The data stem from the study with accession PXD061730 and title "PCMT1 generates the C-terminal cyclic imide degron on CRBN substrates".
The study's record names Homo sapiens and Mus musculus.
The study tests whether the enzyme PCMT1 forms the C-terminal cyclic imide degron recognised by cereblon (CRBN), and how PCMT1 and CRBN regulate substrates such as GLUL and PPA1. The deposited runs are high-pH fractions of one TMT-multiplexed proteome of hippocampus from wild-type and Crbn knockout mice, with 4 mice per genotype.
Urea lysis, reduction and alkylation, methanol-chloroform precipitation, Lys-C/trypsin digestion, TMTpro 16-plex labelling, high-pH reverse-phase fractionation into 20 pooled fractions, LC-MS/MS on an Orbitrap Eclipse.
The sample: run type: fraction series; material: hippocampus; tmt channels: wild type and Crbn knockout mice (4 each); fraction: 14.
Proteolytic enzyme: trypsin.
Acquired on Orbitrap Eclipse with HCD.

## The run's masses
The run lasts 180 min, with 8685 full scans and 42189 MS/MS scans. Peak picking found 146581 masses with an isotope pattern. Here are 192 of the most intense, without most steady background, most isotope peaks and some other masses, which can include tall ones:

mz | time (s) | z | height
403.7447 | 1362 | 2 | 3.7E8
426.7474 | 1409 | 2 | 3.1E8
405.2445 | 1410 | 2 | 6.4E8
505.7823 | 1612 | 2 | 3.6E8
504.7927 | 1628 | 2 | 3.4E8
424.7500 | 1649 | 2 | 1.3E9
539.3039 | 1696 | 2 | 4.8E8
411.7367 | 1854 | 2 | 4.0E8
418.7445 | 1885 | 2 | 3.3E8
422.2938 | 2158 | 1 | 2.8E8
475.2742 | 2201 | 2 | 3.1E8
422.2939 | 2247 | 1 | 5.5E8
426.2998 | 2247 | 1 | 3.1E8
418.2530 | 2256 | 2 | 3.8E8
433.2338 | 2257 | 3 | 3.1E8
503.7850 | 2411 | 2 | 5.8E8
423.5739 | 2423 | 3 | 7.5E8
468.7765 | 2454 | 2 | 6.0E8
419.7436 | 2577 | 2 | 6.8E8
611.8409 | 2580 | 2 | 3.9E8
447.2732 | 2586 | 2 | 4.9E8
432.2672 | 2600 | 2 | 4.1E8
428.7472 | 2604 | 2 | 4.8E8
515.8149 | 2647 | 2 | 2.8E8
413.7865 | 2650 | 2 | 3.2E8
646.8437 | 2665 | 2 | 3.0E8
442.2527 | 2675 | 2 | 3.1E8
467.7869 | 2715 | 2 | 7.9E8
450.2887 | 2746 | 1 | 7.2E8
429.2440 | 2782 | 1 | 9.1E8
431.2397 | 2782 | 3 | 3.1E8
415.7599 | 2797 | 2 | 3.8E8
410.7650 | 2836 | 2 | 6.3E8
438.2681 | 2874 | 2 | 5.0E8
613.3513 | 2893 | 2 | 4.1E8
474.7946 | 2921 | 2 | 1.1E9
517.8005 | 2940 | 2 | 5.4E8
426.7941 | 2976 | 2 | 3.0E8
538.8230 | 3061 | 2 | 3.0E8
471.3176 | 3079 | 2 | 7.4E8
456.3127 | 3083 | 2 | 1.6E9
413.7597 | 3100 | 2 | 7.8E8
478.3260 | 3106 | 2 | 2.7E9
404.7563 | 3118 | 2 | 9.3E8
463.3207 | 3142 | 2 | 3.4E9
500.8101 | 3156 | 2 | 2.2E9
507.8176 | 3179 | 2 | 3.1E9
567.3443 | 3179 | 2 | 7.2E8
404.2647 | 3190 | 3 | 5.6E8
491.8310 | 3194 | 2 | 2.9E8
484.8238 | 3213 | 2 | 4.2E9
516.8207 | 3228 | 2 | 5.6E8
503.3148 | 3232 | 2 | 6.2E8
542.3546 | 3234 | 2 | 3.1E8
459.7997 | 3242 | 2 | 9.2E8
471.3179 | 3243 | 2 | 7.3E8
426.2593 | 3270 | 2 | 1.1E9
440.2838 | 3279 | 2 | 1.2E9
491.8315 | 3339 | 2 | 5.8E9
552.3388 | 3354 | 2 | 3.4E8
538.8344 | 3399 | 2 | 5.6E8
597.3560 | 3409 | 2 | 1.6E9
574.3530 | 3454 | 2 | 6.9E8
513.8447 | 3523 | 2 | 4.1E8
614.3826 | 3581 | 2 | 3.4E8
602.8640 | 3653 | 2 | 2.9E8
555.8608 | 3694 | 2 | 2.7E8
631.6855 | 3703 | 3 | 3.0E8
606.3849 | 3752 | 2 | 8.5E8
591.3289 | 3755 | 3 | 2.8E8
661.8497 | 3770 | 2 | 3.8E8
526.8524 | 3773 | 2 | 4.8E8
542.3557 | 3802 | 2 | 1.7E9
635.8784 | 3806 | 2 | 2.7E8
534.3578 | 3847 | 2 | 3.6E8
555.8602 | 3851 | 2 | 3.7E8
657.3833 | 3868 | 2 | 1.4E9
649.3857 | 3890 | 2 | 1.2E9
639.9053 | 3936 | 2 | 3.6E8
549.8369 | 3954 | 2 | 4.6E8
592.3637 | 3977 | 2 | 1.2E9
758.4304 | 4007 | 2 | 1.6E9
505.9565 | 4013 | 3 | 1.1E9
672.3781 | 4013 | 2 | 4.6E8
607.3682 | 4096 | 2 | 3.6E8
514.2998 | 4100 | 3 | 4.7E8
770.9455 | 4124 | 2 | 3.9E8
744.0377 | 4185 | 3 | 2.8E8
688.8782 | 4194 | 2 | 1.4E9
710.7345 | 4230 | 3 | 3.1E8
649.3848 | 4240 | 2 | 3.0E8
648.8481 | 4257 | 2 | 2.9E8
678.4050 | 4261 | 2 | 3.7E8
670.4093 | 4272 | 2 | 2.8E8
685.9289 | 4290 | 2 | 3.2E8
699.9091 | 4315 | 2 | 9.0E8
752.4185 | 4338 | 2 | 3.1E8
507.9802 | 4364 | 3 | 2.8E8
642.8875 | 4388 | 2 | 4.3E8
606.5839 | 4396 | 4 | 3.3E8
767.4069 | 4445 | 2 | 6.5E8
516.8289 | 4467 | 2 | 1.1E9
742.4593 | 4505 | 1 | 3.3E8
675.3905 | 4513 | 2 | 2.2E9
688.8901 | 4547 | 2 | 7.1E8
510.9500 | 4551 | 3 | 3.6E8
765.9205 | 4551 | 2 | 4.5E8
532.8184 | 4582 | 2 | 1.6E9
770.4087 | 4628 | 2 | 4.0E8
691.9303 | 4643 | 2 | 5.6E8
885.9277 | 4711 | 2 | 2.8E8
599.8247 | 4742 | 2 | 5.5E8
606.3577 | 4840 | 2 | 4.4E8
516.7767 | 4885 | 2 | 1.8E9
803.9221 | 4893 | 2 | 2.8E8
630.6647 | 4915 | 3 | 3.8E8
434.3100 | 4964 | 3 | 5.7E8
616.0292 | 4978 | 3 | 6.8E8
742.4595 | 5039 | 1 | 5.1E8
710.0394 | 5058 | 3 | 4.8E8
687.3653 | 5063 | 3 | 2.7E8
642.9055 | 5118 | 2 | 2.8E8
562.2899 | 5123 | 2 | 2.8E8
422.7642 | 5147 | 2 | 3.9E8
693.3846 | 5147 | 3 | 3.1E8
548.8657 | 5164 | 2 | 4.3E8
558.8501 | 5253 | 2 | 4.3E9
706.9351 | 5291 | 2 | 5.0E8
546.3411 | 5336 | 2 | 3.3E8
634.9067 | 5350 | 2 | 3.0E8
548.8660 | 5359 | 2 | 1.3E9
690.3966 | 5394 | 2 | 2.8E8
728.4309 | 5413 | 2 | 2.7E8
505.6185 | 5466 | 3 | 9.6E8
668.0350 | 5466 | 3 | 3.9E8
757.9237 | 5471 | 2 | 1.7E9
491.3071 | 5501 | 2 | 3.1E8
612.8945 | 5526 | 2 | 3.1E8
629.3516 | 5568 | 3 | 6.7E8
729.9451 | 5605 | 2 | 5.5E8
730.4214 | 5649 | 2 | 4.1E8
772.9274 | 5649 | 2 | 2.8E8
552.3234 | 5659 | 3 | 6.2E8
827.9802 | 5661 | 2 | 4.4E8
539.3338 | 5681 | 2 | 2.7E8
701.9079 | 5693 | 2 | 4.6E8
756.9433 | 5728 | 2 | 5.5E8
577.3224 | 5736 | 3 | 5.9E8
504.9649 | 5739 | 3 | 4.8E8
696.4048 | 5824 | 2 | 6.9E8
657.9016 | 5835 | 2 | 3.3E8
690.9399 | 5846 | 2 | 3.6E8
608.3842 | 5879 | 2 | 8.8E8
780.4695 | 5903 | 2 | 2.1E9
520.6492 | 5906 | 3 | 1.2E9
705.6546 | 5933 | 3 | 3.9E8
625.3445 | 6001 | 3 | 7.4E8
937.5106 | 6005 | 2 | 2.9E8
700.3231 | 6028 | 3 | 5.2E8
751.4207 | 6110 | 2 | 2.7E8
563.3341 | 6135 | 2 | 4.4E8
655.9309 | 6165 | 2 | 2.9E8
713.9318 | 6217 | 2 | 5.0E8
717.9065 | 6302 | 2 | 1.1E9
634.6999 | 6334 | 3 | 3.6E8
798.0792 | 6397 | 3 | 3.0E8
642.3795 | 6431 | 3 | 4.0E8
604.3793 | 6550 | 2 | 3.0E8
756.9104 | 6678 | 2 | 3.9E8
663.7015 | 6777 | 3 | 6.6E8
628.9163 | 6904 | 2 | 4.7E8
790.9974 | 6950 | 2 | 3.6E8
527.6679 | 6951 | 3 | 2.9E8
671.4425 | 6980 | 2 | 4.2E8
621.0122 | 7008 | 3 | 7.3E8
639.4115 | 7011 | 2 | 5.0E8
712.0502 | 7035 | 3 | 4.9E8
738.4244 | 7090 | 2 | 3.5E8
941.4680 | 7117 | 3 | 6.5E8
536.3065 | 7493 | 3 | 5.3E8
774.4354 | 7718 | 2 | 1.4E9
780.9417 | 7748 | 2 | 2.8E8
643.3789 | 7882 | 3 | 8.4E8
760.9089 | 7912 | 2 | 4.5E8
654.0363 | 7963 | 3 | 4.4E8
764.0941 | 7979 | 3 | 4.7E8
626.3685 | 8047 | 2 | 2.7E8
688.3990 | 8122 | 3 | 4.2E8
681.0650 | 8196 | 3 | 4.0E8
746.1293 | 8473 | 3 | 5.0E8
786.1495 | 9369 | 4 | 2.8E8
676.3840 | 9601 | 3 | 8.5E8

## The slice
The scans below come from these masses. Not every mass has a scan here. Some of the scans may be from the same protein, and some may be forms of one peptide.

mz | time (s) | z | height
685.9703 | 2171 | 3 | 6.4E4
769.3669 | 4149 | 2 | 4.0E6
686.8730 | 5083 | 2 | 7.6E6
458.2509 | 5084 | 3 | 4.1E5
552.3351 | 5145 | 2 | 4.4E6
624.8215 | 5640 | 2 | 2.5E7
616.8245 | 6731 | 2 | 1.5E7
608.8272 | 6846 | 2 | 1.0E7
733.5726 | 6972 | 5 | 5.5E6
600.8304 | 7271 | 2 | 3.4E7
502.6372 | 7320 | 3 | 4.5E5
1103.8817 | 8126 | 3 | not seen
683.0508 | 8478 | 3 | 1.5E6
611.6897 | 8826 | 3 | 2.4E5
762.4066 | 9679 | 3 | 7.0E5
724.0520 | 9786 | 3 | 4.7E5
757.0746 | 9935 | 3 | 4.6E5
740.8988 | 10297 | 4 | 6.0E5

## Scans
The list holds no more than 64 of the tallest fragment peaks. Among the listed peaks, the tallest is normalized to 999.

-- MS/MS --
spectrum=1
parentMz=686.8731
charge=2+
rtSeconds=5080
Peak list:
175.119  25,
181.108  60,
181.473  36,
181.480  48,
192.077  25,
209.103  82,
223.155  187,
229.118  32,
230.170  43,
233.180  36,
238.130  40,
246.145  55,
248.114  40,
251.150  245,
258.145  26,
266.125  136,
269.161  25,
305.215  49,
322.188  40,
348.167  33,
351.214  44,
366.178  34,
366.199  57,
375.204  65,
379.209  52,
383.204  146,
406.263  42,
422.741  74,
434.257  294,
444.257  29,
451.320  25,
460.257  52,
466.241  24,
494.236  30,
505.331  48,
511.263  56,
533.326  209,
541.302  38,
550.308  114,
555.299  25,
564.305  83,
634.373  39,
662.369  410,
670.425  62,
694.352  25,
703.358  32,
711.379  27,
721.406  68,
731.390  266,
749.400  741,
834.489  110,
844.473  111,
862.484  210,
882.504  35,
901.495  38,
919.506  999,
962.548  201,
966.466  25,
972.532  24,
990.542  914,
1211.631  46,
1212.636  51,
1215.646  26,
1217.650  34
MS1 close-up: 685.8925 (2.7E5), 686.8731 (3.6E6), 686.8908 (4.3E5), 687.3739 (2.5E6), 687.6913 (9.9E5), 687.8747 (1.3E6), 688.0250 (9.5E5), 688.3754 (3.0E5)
Labelled peaks: 246.145 is y2 | 383.204 is y3 | 511.263 is y5 | 711.379 is y7 | 434.257 is b1 | 533.326 is b2 | 662.369 is b3 | 749.400 is b4 | 862.484 is b5 | 919.506 is b6 | 990.542 is b7 | 564.305 is b8++ | 229.118 is y2-NH3 | 366.178 is y3-NH3 | 494.236 is y5-NH3 | 694.352 is y7-NH3 | 731.390 is b4-H2O | 844.473 is b5-H2O | 901.495 is b6-H2O | 972.532 is b7-H2O | 555.299 is b8-H2O++ | 406.263 is a1 | 505.331 is a2 | 634.373 is a3 | 721.406 is a4 | 834.489 is a5 | 962.548 is a7 | 181.108 is AH-CO internal | 209.103 is AH internal | 223.155 is HL-CO internal | 251.150 is HL internal | 258.145 is SIG internal | 266.125 is GAH internal | 322.188 is AHL internal | 379.209 is IGAH internal | 305.215 is tag ion
Rank 1: (tmtpro)-EVESIGAHLN
Assignment confidence: high, 99%
Next best: -
From: Cytochrome b-c1 complex subunit 1, mitochondrial (Uqcrc1, Q9CZ13)

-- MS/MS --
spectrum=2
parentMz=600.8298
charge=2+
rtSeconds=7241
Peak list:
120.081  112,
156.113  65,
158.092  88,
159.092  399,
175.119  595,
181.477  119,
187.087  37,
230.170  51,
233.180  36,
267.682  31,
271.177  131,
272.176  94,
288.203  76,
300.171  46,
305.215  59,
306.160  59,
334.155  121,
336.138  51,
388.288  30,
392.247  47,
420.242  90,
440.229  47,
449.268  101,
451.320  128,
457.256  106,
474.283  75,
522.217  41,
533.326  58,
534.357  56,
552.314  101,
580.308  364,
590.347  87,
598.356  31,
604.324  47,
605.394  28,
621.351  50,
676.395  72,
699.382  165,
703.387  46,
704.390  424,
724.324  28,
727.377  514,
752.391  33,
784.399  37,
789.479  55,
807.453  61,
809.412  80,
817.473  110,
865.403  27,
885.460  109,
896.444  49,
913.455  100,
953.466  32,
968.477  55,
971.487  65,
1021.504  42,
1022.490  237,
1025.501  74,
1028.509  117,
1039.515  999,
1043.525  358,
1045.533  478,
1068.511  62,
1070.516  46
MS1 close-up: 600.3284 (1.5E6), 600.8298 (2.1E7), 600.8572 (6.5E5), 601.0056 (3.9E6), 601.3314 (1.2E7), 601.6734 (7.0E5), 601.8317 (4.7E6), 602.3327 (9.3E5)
Labelled peaks: 175.119 is y1 | 288.203 is y2 | 474.283 is y3 | 621.351 is y4 | 752.391 is y5 | 809.412 is y6 | 392.247 is b1 | 449.268 is b2 | 580.308 is b3 | 727.377 is b4 | 913.455 is b5 | 158.092 is y1-NH3 | 271.177 is y2-NH3 | 457.256 is y3-NH3 | 604.324 is y4-NH3 | 552.314 is a3 | 699.382 is a4 | 885.460 is a5 | 336.138 is GMF internal | 522.217 is GMFW internal | 120.081 is immonium F | 159.092 is immonium W | 305.215 is tag ion
Rank 1: (tmtpro)-SGMFWLR
Assignment confidence: high, 99%
Next best: -
From: Cytochrome b-c1 complex subunit 1, mitochondrial (Uqcrc1, Q9CZ13)

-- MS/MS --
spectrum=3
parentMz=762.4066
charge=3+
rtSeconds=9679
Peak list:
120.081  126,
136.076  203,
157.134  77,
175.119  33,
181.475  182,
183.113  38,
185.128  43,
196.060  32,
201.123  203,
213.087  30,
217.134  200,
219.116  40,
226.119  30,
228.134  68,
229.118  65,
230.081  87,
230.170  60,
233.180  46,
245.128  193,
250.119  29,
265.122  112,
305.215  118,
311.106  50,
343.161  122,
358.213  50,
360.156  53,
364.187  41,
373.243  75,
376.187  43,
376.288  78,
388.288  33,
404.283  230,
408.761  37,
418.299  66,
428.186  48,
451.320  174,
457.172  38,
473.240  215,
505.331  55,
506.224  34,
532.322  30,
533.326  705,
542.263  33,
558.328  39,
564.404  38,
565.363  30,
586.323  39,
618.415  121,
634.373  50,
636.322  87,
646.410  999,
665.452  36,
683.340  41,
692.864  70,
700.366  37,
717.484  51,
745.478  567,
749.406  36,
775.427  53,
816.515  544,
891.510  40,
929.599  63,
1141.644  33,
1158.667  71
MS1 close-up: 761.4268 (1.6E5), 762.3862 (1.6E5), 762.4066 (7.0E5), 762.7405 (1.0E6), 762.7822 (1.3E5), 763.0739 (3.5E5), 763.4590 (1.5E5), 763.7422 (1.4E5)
Labelled peaks: 265.122 is y2 | 428.186 is y3 | 404.283 is b1 | 533.326 is b2 | 646.410 is b3 | 745.478 is b4 | 816.515 is b5 | 929.599 is b6 | 1158.667 is b8 | 201.123 is y2-CH4SO | 364.187 is y3-CH4SO | 1141.644 is b8-NH3 | 376.288 is a1 | 505.331 is a2 | 618.415 is a3 | 717.484 is a4 | 157.134 is AI-CO internal | 185.128 is AI internal | 213.087 is DP internal | 217.134 is PF-CO internal | 228.134 is IN internal | 229.118 is ID internal | 245.128 is PF internal | 311.106 is YM(ox) internal | 343.161 is IND internal | 358.213 is PFI internal | 360.156 is DPF internal | 376.187 is FID internal | 473.240 is DPFI internal | 506.224 is DLNY internal | 586.323 is PFIDL internal | 700.366 is PFIDLN internal | 120.081 is immonium F | 136.076 is immonium Y | 305.215 is tag ion
Rank 1: (tmtpro)-VEIVAINDPFIDLNYM(ox)V
Assignment confidence: high, 99%
Next best: -
From: Glyceraldehyde-3-phosphate dehydrogenase (Gapdh, P16858)

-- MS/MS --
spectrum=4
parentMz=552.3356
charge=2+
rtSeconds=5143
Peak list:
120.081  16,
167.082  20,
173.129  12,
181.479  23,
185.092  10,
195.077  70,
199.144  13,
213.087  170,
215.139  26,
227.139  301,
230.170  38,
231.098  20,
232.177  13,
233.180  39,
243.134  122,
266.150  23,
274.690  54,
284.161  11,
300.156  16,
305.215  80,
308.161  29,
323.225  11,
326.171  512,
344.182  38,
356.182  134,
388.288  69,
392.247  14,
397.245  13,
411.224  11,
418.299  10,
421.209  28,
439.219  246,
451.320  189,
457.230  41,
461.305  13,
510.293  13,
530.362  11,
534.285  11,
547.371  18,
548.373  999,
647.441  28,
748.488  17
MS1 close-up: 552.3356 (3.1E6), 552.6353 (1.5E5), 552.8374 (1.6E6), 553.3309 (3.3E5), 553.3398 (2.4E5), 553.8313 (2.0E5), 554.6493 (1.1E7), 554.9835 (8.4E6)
Labelled peaks: 451.320 is y1 | 548.373 is y2 | 647.441 is y3 | 748.488 is y4 | 227.139 is b2 | 356.182 is b3 | 457.230 is b4 | 530.362 is y2-H2O | 439.219 is b4-H2O | 199.144 is a2 | 213.087 is ET-H2O internal | 215.139 is LE-CO internal | 231.098 is ET internal | 243.134 is LE internal | 326.171 is LET-H2O internal | 344.182 is LET internal | 305.215 is tag ion
Rank 1: (ac)-ALETVPK(tmtpro)
Assignment confidence: high, 99%
Next best: -
From: Transcription elongation factor SPT4-A (Supt4h1a, P63271) (or a close relative)

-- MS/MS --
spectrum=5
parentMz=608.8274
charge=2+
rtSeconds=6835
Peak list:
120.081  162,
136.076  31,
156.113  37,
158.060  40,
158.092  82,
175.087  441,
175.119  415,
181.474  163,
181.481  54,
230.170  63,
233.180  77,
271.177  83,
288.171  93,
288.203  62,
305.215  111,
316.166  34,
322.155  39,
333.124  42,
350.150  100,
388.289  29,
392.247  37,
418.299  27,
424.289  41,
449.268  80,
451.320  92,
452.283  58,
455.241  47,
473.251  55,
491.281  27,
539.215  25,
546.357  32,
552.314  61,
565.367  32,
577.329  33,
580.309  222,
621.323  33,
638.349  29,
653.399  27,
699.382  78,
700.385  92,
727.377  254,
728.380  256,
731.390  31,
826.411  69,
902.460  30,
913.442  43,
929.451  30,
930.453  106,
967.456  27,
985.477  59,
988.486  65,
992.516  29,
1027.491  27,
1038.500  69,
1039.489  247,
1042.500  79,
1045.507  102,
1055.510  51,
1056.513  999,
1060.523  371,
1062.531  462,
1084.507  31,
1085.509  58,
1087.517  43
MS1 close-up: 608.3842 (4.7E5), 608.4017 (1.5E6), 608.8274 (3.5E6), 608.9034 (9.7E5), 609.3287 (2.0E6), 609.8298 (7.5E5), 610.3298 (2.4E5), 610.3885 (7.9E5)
Compared with scan 2, the neutral mass is about 16.00 Da heavier. The peaks in common include scan 2's b1, b2, b3, b4, y1 and y2. Moved by the same mass: scan 2's b5 to 929.451.
Labelled peaks: 175.119 is y1 | 288.203 is y2 | 392.247 is b1 | 449.268 is b2 | 580.309 is b3 | 727.377 is b4 | 929.451 is b5 | 158.092 is y1-NH3 | 271.177 is y2-NH3 | 473.251 is y3-NH3 | 552.314 is a3 | 699.382 is a4 | 120.081 is immonium F | 305.215 is tag ion
Rank 1: (tmtpro)-SGMFW(ox)LR
Assignment confidence: fairly high, 90%
Next best: -
From: Cytochrome b-c1 complex subunit 1, mitochondrial (Uqcrc1, Q9CZ13)

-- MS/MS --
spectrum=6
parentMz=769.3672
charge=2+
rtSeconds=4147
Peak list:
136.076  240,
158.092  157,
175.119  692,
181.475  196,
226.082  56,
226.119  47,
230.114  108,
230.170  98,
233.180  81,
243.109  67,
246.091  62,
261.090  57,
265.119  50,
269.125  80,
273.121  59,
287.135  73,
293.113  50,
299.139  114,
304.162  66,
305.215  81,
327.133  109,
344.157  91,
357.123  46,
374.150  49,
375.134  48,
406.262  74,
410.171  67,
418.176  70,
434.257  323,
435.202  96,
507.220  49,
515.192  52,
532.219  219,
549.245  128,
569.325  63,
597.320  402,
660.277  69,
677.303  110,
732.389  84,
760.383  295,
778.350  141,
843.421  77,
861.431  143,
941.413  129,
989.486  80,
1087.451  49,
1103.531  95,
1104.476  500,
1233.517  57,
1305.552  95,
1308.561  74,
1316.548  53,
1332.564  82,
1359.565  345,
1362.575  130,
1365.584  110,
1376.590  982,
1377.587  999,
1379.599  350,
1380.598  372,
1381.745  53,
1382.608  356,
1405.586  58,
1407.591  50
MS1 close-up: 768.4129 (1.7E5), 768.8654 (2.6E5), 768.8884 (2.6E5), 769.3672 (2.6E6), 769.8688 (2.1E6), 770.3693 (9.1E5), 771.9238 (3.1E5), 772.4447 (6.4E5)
Labelled peaks: 175.119 is y1 | 304.162 is y2 | 435.202 is y3 | 549.245 is y4 | 677.303 is y5 | 778.350 is y6 | 941.413 is y7 | 1104.476 is y8 | 434.257 is b1 | 597.320 is b2 | 760.383 is b3 | 861.431 is b4 | 989.486 is b5 | 1103.531 is b6 | 158.092 is y1-NH3 | 287.135 is y2-NH3 | 418.176 is y3-NH3 | 532.219 is y4-NH3 | 660.277 is y5-NH3 | 1087.451 is y8-NH3 | 843.421 is b4-H2O | 406.262 is a1 | 569.325 is a2 | 732.389 is a3 | 230.114 is TQ internal | 243.109 is QN internal | 246.091 is NM internal | 261.090 is ME internal | 265.119 is YT internal | 299.139 is YY-CO internal | 327.133 is YY internal | 344.157 is TQN internal | 357.123 is NME-H2O internal | 374.150 is QNM internal | 375.134 is NME internal | 507.220 is YTQN internal | 136.076 is immonium Y | 305.215 is tag ion
Rank 1: (tmtpro)-EYYTQNMER
Assignment confidence: high, 99%
Next best: -
From: Pre-mRNA-splicing factor RBM22 (Rbm22, Q8BHS3)

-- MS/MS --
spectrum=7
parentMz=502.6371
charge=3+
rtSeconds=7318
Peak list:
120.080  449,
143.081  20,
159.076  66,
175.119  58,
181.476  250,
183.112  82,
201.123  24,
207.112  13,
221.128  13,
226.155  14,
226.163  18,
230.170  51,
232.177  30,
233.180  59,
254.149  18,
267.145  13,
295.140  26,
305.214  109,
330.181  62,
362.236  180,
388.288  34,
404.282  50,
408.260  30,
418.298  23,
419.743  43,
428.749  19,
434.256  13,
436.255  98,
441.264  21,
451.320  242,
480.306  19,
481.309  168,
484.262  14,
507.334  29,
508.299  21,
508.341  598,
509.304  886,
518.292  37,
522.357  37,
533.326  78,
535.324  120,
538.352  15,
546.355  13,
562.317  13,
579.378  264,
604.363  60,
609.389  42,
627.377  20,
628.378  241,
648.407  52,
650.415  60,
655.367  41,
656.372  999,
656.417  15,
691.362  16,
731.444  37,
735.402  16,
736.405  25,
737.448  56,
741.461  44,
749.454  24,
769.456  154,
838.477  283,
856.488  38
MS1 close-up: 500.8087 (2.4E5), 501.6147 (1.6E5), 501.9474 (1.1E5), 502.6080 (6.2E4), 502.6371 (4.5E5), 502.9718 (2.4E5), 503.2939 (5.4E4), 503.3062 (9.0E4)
Labelled peaks: 451.320 is y1 | 226.163 is y1++ | 508.341 is y2 | 579.378 is y3 | 650.415 is y4 | 737.448 is y5 | 362.236 is b1 | 509.304 is b2 | 656.372 is b3 | 769.456 is b4 | 856.488 is b5 | 838.477 is b5-H2O | 481.309 is a2 | 628.378 is a3 | 741.461 is a4 | 143.081 is AA internal | 159.076 is SA internal | 183.112 is LS-H2O internal | 201.123 is LS internal | 120.080 is immonium F | 305.214 is tag ion
Rank 1: (tmtpro)-GFFLSAAGK(tmtpro)
Assignment confidence: high, 99%
Next best: -
From: tRNA-splicing endonuclease subunit Sen34 (Tsen34, Q8BMZ5)

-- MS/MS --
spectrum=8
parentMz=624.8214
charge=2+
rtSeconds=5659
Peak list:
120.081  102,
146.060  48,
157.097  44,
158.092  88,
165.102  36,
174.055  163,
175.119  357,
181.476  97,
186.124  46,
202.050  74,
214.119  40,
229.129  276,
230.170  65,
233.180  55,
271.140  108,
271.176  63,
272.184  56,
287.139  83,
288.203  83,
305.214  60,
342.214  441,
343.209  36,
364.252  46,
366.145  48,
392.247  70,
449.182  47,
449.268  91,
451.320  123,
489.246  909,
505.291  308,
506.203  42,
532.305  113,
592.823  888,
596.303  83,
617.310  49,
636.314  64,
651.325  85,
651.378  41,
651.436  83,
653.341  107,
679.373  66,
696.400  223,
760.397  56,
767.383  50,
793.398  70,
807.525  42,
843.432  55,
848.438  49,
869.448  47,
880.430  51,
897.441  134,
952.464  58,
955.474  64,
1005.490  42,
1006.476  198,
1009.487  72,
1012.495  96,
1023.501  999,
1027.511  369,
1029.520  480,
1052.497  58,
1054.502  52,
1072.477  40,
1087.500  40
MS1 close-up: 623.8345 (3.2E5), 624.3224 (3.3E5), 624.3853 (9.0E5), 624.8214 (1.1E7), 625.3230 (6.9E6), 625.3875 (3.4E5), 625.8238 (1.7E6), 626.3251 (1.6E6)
Relative to scan 5, this peptide measures about 31.99 Da heavier. The peaks in common include that scan's b1, b2, y1 and y2.
Labelled peaks: 175.119 is y1 | 288.203 is y2 | 653.341 is y4 | 392.247 is b1 | 449.268 is b2 | 596.303 is b3 | 158.092 is y1-NH3 | 271.176 is y2-NH3 | 489.246 is y3-NH3 | 636.314 is y4-NH3 | 793.398 is y6-CH4SO | 532.305 is b3-CH4SO | 679.373 is b4-CH4SO | 897.441 is b5-CH4SO | 364.252 is a1 | 592.823 is precursor-CH4SO++ | 120.081 is immonium F | 305.214 is tag ion
Rank 1: (tmtpro)-SGM(ox)FW(diox)LR
Assignment confidence: fairly high, 90%
Next best: -
From: Cytochrome b-c1 complex subunit 1, mitochondrial (Uqcrc1, Q9CZ13)

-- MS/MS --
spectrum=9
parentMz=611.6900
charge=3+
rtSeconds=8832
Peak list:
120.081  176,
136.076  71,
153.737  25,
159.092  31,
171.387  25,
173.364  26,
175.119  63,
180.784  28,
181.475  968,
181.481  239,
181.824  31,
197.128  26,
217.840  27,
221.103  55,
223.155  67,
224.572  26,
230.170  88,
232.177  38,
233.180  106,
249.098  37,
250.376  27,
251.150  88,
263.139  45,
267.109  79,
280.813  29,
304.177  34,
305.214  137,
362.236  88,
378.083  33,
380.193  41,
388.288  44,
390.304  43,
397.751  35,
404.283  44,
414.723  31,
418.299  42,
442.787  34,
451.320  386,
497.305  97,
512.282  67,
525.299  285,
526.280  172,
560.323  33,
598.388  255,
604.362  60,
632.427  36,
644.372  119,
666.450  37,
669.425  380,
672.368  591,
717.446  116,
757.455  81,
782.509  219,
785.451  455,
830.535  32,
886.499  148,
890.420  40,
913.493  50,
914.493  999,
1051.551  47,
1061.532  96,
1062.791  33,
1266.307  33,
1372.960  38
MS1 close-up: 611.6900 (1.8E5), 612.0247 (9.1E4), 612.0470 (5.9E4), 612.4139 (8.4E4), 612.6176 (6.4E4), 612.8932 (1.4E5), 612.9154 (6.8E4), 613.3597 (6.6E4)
Labelled peaks: 451.320 is y1 | 598.388 is y2 | 669.425 is y3 | 782.509 is y4 | 362.236 is b1 | 525.299 is b2 | 672.368 is b3 | 785.451 is b4 | 914.493 is b5 | 1051.551 is b6 | 526.280 is b6++ | 497.305 is a2 | 644.372 is a3 | 757.455 is a4 | 886.499 is a5 | 223.155 is HL-CO internal | 249.098 is EH-H2O internal | 251.150 is HL internal | 267.109 is EH internal | 380.193 is LEH internal | 120.081 is immonium F | 136.076 is immonium Y | 305.214 is tag ion
Rank 1: (tmtpro)-GYFLEHLAFK(tmtpro)
Assignment confidence: high, 99%
Next best: -
From: Cytochrome b-c1 complex subunit 1, mitochondrial (Uqcrc1, Q9CZ13)

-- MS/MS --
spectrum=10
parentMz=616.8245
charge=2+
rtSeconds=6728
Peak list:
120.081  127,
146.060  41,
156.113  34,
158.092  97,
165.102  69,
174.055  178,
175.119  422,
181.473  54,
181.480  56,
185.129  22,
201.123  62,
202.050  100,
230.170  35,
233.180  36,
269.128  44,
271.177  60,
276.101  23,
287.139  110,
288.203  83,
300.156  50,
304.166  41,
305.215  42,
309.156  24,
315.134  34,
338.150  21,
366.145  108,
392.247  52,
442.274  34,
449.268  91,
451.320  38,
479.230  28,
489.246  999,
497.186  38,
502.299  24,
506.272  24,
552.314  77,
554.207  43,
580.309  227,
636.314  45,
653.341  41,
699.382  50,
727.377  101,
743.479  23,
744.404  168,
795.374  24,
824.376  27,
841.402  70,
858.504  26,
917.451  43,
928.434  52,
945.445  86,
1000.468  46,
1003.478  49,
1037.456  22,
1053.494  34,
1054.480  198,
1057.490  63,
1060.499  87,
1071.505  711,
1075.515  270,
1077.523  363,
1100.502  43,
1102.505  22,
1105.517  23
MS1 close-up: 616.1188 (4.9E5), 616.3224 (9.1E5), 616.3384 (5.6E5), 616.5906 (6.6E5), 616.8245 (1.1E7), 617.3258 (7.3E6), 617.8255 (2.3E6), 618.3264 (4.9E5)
Against scan 8, the neutral mass is about 15.99 Da lighter. Shared peaks include that scan's b1, b2, y1, y2 and y4. Moved by the same mass: scan 8's b3 to 580.309.
Labelled peaks: 175.119 is y1 | 288.203 is y2 | 506.272 is y3 | 653.341 is y4 | 841.402 is y6 | 392.247 is b1 | 449.268 is b2 | 580.309 is b3 | 727.377 is b4 | 945.445 is b5 | 158.092 is y1-NH3 | 271.177 is y2-NH3 | 489.246 is y3-NH3 | 636.314 is y4-NH3 | 824.376 is y6-NH3 | 552.314 is a3 | 699.382 is a4 | 917.451 is a5 | 338.150 is FW(diox)-CO internal | 366.145 is FW(diox) internal | 479.230 is FW(diox)L internal | 497.186 is MFW(diox) internal | 554.207 is GMFW(diox) internal | 120.081 is immonium F | 305.215 is tag ion
Rank 1: (tmtpro)-SGMFW(diox)LR
Assignment confidence: fairly high, 90%
Next best: -
From: Cytochrome b-c1 complex subunit 1, mitochondrial (Uqcrc1, Q9CZ13)

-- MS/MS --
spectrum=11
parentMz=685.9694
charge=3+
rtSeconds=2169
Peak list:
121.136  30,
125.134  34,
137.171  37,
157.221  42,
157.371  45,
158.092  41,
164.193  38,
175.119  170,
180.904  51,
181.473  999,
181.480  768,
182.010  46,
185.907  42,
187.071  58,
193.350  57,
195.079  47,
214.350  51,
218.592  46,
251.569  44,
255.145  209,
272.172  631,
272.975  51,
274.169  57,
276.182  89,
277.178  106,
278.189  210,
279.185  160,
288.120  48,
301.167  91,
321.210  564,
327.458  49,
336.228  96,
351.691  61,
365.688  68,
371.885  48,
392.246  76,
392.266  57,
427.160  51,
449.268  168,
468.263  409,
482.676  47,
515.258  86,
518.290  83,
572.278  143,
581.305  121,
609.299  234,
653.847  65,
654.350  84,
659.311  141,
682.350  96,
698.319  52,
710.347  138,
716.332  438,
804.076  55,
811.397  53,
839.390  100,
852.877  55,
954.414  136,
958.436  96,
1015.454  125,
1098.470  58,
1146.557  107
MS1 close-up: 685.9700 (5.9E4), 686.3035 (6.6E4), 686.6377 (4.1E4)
Labelled peaks: 175.119 is y1 | 272.172 is y2 | 515.258 is y5 | 572.278 is y6 | 659.311 is y7 | 716.332 is y8 | 958.436 is y11 | 1015.454 is y12 | 392.246 is b1 | 449.268 is b2 | 609.299 is b3 | 710.347 is b4 | 839.390 is b5 | 954.414 is b6 | 1098.470 is b8 | 158.092 is y1-NH3 | 255.145 is y2-NH3 | 698.319 is y8-H2O | 581.305 is a3 | 682.350 is a4 | 811.397 is a5
Rank 1: (tmtpro)-SGC(cam)TEDSGGGQGSGGGEPR
Assignment confidence: high, 99%
Next best: -
From: IMP dehydrogenase (Impdh1, F6XXH9)

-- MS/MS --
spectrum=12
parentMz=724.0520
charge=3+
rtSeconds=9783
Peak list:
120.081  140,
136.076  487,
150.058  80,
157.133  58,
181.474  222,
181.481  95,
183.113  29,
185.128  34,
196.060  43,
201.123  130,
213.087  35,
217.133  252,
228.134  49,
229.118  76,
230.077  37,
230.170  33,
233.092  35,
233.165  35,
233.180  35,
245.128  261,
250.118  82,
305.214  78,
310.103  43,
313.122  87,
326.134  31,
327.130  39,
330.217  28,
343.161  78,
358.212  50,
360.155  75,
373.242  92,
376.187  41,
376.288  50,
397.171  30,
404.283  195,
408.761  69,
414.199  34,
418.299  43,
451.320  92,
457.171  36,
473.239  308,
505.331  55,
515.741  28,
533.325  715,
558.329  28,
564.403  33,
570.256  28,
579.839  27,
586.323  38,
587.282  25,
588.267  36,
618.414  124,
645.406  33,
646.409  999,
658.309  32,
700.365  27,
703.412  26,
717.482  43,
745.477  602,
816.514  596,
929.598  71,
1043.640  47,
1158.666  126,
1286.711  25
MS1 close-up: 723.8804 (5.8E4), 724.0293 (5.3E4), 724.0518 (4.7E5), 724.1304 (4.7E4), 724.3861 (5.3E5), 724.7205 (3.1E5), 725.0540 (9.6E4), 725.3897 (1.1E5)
Relative to scan 3, this peptide measures about 115.06 Da lighter. Recurring here: that scan's b1, b2, b3, b4, b5, b6 and b8. Moved by the same mass: scan 3's y2 to 150.058 (y1 here), y3 to 313.122 (y2 here).
Labelled peaks: 150.058 is y1 | 313.122 is y2 | 404.283 is b1 | 533.325 is b2 | 646.409 is b3 | 745.477 is b4 | 816.514 is b5 | 929.598 is b6 | 1043.640 is b7 | 1158.666 is b8 | 376.288 is a1 | 505.331 is a2 | 618.414 is a3 | 717.482 is a4 | 157.133 is AI-CO internal | 185.128 is AI internal | 201.123 is ID-CO internal | 213.087 is DP internal | 217.133 is PF-CO internal | 228.134 is IN internal | 229.118 is ID internal | 230.077 is ND internal | 245.128 is PF internal | 327.130 is NDP internal | 343.161 is IND internal | 358.212 is PFI internal | 360.155 is DPF internal | 376.187 is FID internal | 414.199 is AIND internal | 473.239 is DPFI internal | 586.323 is PFIDL internal | 700.365 is PFIDLN internal | 120.081 is immonium F | 136.076 is immonium Y | 305.214 is tag ion
Rank 1: (tmtpro)-VEIVAINDPFIDLNYM
Assignment confidence: high, 99%
Next best: -
From: Glyceraldehyde-3-phosphate dehydrogenase (Gapdh, P16858)

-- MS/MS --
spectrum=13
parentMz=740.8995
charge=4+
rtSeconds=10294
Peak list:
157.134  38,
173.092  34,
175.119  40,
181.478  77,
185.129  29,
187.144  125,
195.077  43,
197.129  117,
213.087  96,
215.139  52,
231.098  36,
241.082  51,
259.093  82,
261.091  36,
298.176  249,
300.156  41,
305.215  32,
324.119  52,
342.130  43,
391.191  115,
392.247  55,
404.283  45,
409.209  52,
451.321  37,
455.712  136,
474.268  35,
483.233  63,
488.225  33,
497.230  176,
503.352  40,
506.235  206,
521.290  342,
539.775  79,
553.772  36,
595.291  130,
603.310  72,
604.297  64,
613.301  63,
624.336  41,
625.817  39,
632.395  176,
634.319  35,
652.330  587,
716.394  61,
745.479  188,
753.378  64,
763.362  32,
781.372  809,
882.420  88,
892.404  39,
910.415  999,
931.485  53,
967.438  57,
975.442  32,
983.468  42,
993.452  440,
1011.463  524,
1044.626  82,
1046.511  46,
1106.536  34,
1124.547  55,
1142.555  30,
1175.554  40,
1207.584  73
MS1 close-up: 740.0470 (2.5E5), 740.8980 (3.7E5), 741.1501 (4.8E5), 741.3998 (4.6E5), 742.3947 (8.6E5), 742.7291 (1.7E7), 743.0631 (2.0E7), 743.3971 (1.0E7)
Labelled peaks: 175.119 is y1 | 474.268 is y3 | 603.310 is y4 | 716.394 is y5 | 931.485 is y7 | 1046.511 is y8 | 1175.554 is y9 | 404.283 is b1 | 503.352 is b2 | 632.395 is b3 | 745.479 is b4 | 1044.626 is b7 | 305.215 is tag ion
Rank 1: (tmtpro)-VVELLADIVQNSSLEDSQIEK(ac)ER
Assignment confidence: low, 40%
Next best: something unlisted (low, 60%)
From: Cytochrome b-c1 complex subunit 1, mitochondrial (Uqcrc1, Q9CZ13), if the peptide is right

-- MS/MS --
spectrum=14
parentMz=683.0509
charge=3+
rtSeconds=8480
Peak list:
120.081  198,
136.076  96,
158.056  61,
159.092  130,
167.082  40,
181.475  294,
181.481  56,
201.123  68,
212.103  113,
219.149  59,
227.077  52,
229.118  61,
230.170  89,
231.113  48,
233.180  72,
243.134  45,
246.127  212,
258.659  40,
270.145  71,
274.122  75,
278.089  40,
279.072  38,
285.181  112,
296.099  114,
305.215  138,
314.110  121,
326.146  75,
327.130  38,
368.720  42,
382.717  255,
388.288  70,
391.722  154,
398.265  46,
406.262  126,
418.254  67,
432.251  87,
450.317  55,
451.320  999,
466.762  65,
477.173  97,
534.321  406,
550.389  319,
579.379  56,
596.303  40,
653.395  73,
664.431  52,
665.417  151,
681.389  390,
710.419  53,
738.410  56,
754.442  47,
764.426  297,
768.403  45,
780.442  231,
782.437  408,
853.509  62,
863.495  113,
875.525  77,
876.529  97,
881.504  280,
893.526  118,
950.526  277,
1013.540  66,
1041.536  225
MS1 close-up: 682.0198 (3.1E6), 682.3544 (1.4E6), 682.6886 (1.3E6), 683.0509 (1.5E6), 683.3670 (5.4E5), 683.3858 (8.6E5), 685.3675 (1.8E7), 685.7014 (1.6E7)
Labelled peaks: 451.320 is y1 | 550.389 is y2 | 665.417 is y3 | 780.442 is y4 | 893.526 is y5 | 406.262 is b1 | 534.321 is b2 | 681.389 is b3 | 782.437 is b4 | 881.504 is b5 | 1041.536 is b6 | 764.426 is b4-H2O | 863.495 is b5-H2O | 653.395 is a3 | 754.442 is a4 | 853.509 is a5 | 1013.540 is a6 | 201.123 is TV internal | 229.118 is LD internal | 246.127 is C(cam)I-CO internal | 274.122 is C(cam)I internal | 120.081 is immonium F | 305.215 is tag ion
Rank 1: (tmtpro)-TQFTVC(cam)ILDDVK(tmtpro)
Assignment confidence: high, 99%
Next best: -
From: S phase cyclin A-associated protein in the ER (Scaper, F8VQ70)

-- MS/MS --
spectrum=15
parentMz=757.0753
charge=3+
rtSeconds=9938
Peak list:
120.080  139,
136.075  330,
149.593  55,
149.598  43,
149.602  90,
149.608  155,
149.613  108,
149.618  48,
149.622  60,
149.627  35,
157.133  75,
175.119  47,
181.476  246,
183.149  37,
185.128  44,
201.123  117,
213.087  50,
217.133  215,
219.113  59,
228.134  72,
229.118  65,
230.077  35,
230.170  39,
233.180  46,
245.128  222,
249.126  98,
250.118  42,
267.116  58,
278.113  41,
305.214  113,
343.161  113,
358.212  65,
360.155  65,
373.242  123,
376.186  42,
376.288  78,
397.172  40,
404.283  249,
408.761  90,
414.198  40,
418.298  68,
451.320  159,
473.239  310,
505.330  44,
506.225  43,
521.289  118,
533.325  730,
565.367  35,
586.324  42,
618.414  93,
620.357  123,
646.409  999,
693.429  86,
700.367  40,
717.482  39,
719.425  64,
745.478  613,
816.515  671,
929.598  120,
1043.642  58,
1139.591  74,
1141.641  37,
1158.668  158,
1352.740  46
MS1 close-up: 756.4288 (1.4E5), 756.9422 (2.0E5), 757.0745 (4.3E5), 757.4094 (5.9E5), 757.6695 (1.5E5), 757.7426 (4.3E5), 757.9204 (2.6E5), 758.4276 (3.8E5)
Compared with scan 3, this peptide measures about 15.99 Da lighter. Shared peaks include scan 3's b1, b2, b3, b4, b5, b6 and b8. Shifted by that mass: scan 3's y2 to 249.126.
Labelled peaks: 249.126 is y2 | 404.283 is b1 | 533.325 is b2 | 646.409 is b3 | 745.478 is b4 | 816.515 is b5 | 929.598 is b6 | 1043.642 is b7 | 1158.668 is b8 | 1141.641 is b8-NH3 | 376.288 is a1 | 505.330 is a2 | 618.414 is a3 | 717.482 is a4 | 157.133 is AI-CO internal | 185.128 is AI internal | 201.123 is ID-CO internal | 213.087 is DP internal | 217.133 is PF-CO internal | 228.134 is IN internal | 229.118 is ID internal | 230.077 is ND internal | 245.128 is PF internal | 250.118 is NY-CO internal | 278.113 is NY internal | 343.161 is IND internal | 358.212 is PFI internal | 360.155 is DPF internal | 376.186 is FID internal | 414.198 is AIND internal | 473.239 is DPFI internal | 506.225 is DLNY internal | 586.324 is PFIDL internal | 700.367 is PFIDLN internal | 120.080 is immonium F | 136.075 is immonium Y | 305.214 is tag ion
Rank 1: (tmtpro)-VEIVAINDPFIDLNYMV
Assignment confidence: high, 99%
Next best: -
From: Glyceraldehyde-3-phosphate dehydrogenase (Gapdh, P16858)

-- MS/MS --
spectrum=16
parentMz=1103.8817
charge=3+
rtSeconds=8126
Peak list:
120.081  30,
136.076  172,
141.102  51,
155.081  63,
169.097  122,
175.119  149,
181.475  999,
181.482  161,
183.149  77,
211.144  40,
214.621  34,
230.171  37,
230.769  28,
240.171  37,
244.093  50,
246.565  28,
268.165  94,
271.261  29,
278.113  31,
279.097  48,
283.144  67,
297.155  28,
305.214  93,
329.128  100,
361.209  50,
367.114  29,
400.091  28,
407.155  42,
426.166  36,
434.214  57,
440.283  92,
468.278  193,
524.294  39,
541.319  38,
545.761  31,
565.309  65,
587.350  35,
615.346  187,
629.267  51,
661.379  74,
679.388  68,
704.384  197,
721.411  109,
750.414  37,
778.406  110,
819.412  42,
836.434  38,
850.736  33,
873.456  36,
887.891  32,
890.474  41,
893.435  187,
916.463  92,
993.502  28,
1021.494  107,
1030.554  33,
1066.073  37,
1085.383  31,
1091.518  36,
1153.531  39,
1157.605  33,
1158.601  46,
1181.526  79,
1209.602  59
Labelled peaks: 175.119 is y1 | 721.411 is y5 | 361.209 is y5++ | 836.434 is y6 | 468.278 is b1 | 615.346 is b2 | 778.406 is b3 | 893.435 is b4 | 1021.494 is b5 | 1181.526 is b6 | 541.319 is y4-NH3 | 704.384 is y5-NH3 | 819.412 is y6-NH3 | 916.463 is y7-NH3 | 1157.605 is y9-NH3 | 440.283 is a1 | 587.350 is a2 | 750.414 is a3 | 993.502 is a5 | 1153.531 is a6 | 268.165 is PAV internal | 278.113 is GYG internal | 329.128 is C(cam)PA internal | 407.155 is YDQ internal | 426.166 is FYD internal | 434.214 is YNR internal | 120.081 is immonium F | 136.076 is immonium Y | 305.214 is tag ion | 1158.601 is y9-NH3 iso1
Rank 1: (tmtpro)-YFYDQC(cam)PAVAGYGPIEQLPDYNRIR
Assignment confidence: fairly high, 90%
Next best: -
From: Cytochrome b-c1 complex subunit 1, mitochondrial (Uqcrc1, Q9CZ13)

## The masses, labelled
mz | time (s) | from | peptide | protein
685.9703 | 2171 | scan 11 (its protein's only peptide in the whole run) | (tmtpro)-SGC(cam)TEDSGGGQGSGGGEPR | Impdh1 (rests on one peptide)
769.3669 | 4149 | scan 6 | (tmtpro)-EYYTQNMER | Rbm22
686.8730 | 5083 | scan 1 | (tmtpro)-EVESIGAHLN | Uqcrc1
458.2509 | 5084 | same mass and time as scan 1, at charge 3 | (tmtpro)-EVESIGAHLN | Uqcrc1
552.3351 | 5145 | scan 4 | (ac)-ALETVPK(tmtpro) | Supt4h1a (or a close relative)
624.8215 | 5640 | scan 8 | (tmtpro)-SGM(ox)FW(diox)LR | Uqcrc1
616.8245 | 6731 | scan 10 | (tmtpro)-SGMFW(diox)LR | Uqcrc1
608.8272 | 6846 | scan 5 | (tmtpro)-SGMFW(ox)LR | Uqcrc1
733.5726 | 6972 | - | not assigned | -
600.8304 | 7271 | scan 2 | (tmtpro)-SGMFWLR | Uqcrc1
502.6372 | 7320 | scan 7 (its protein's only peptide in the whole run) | (tmtpro)-GFFLSAAGK(tmtpro) | Tsen34 (rests on one peptide)
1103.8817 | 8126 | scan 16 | (tmtpro)-YFYDQC(cam)PAVAGYGPIEQLPDYNRIR | Uqcrc1
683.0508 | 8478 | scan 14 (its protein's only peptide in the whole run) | (tmtpro)-TQFTVC(cam)ILDDVK(tmtpro) | Scaper (rests on one peptide)
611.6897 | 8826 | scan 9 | (tmtpro)-GYFLEHLAFK(tmtpro) | Uqcrc1
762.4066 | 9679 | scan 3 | (tmtpro)-VEIVAINDPFIDLNYM(ox)V | Gapdh
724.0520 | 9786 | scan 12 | (tmtpro)-VEIVAINDPFIDLNYM | Gapdh
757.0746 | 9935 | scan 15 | (tmtpro)-VEIVAINDPFIDLNYMV | Gapdh
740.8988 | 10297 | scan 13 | (tmtpro)-VVELLADIVQNSSLEDSQIEK(ac)ER (only a guess) | Uqcrc1, if the peptide is right

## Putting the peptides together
- Scans 1, 2, 5, 8, 9, 10 and 16: 4 peptides of Cytochrome b-c1 complex subunit 1, mitochondrial (Uqcrc1, Q9CZ13). These scans cover residues 90-99, 112-121 and 448-479 of its 480 residues. Scan 13 may belong here too.
- Scans 3, 12 and 15: 2 peptides of Glyceraldehyde-3-phosphate dehydrogenase (Gapdh, P16858). These scans cover residues 26-42 of its 333 residues.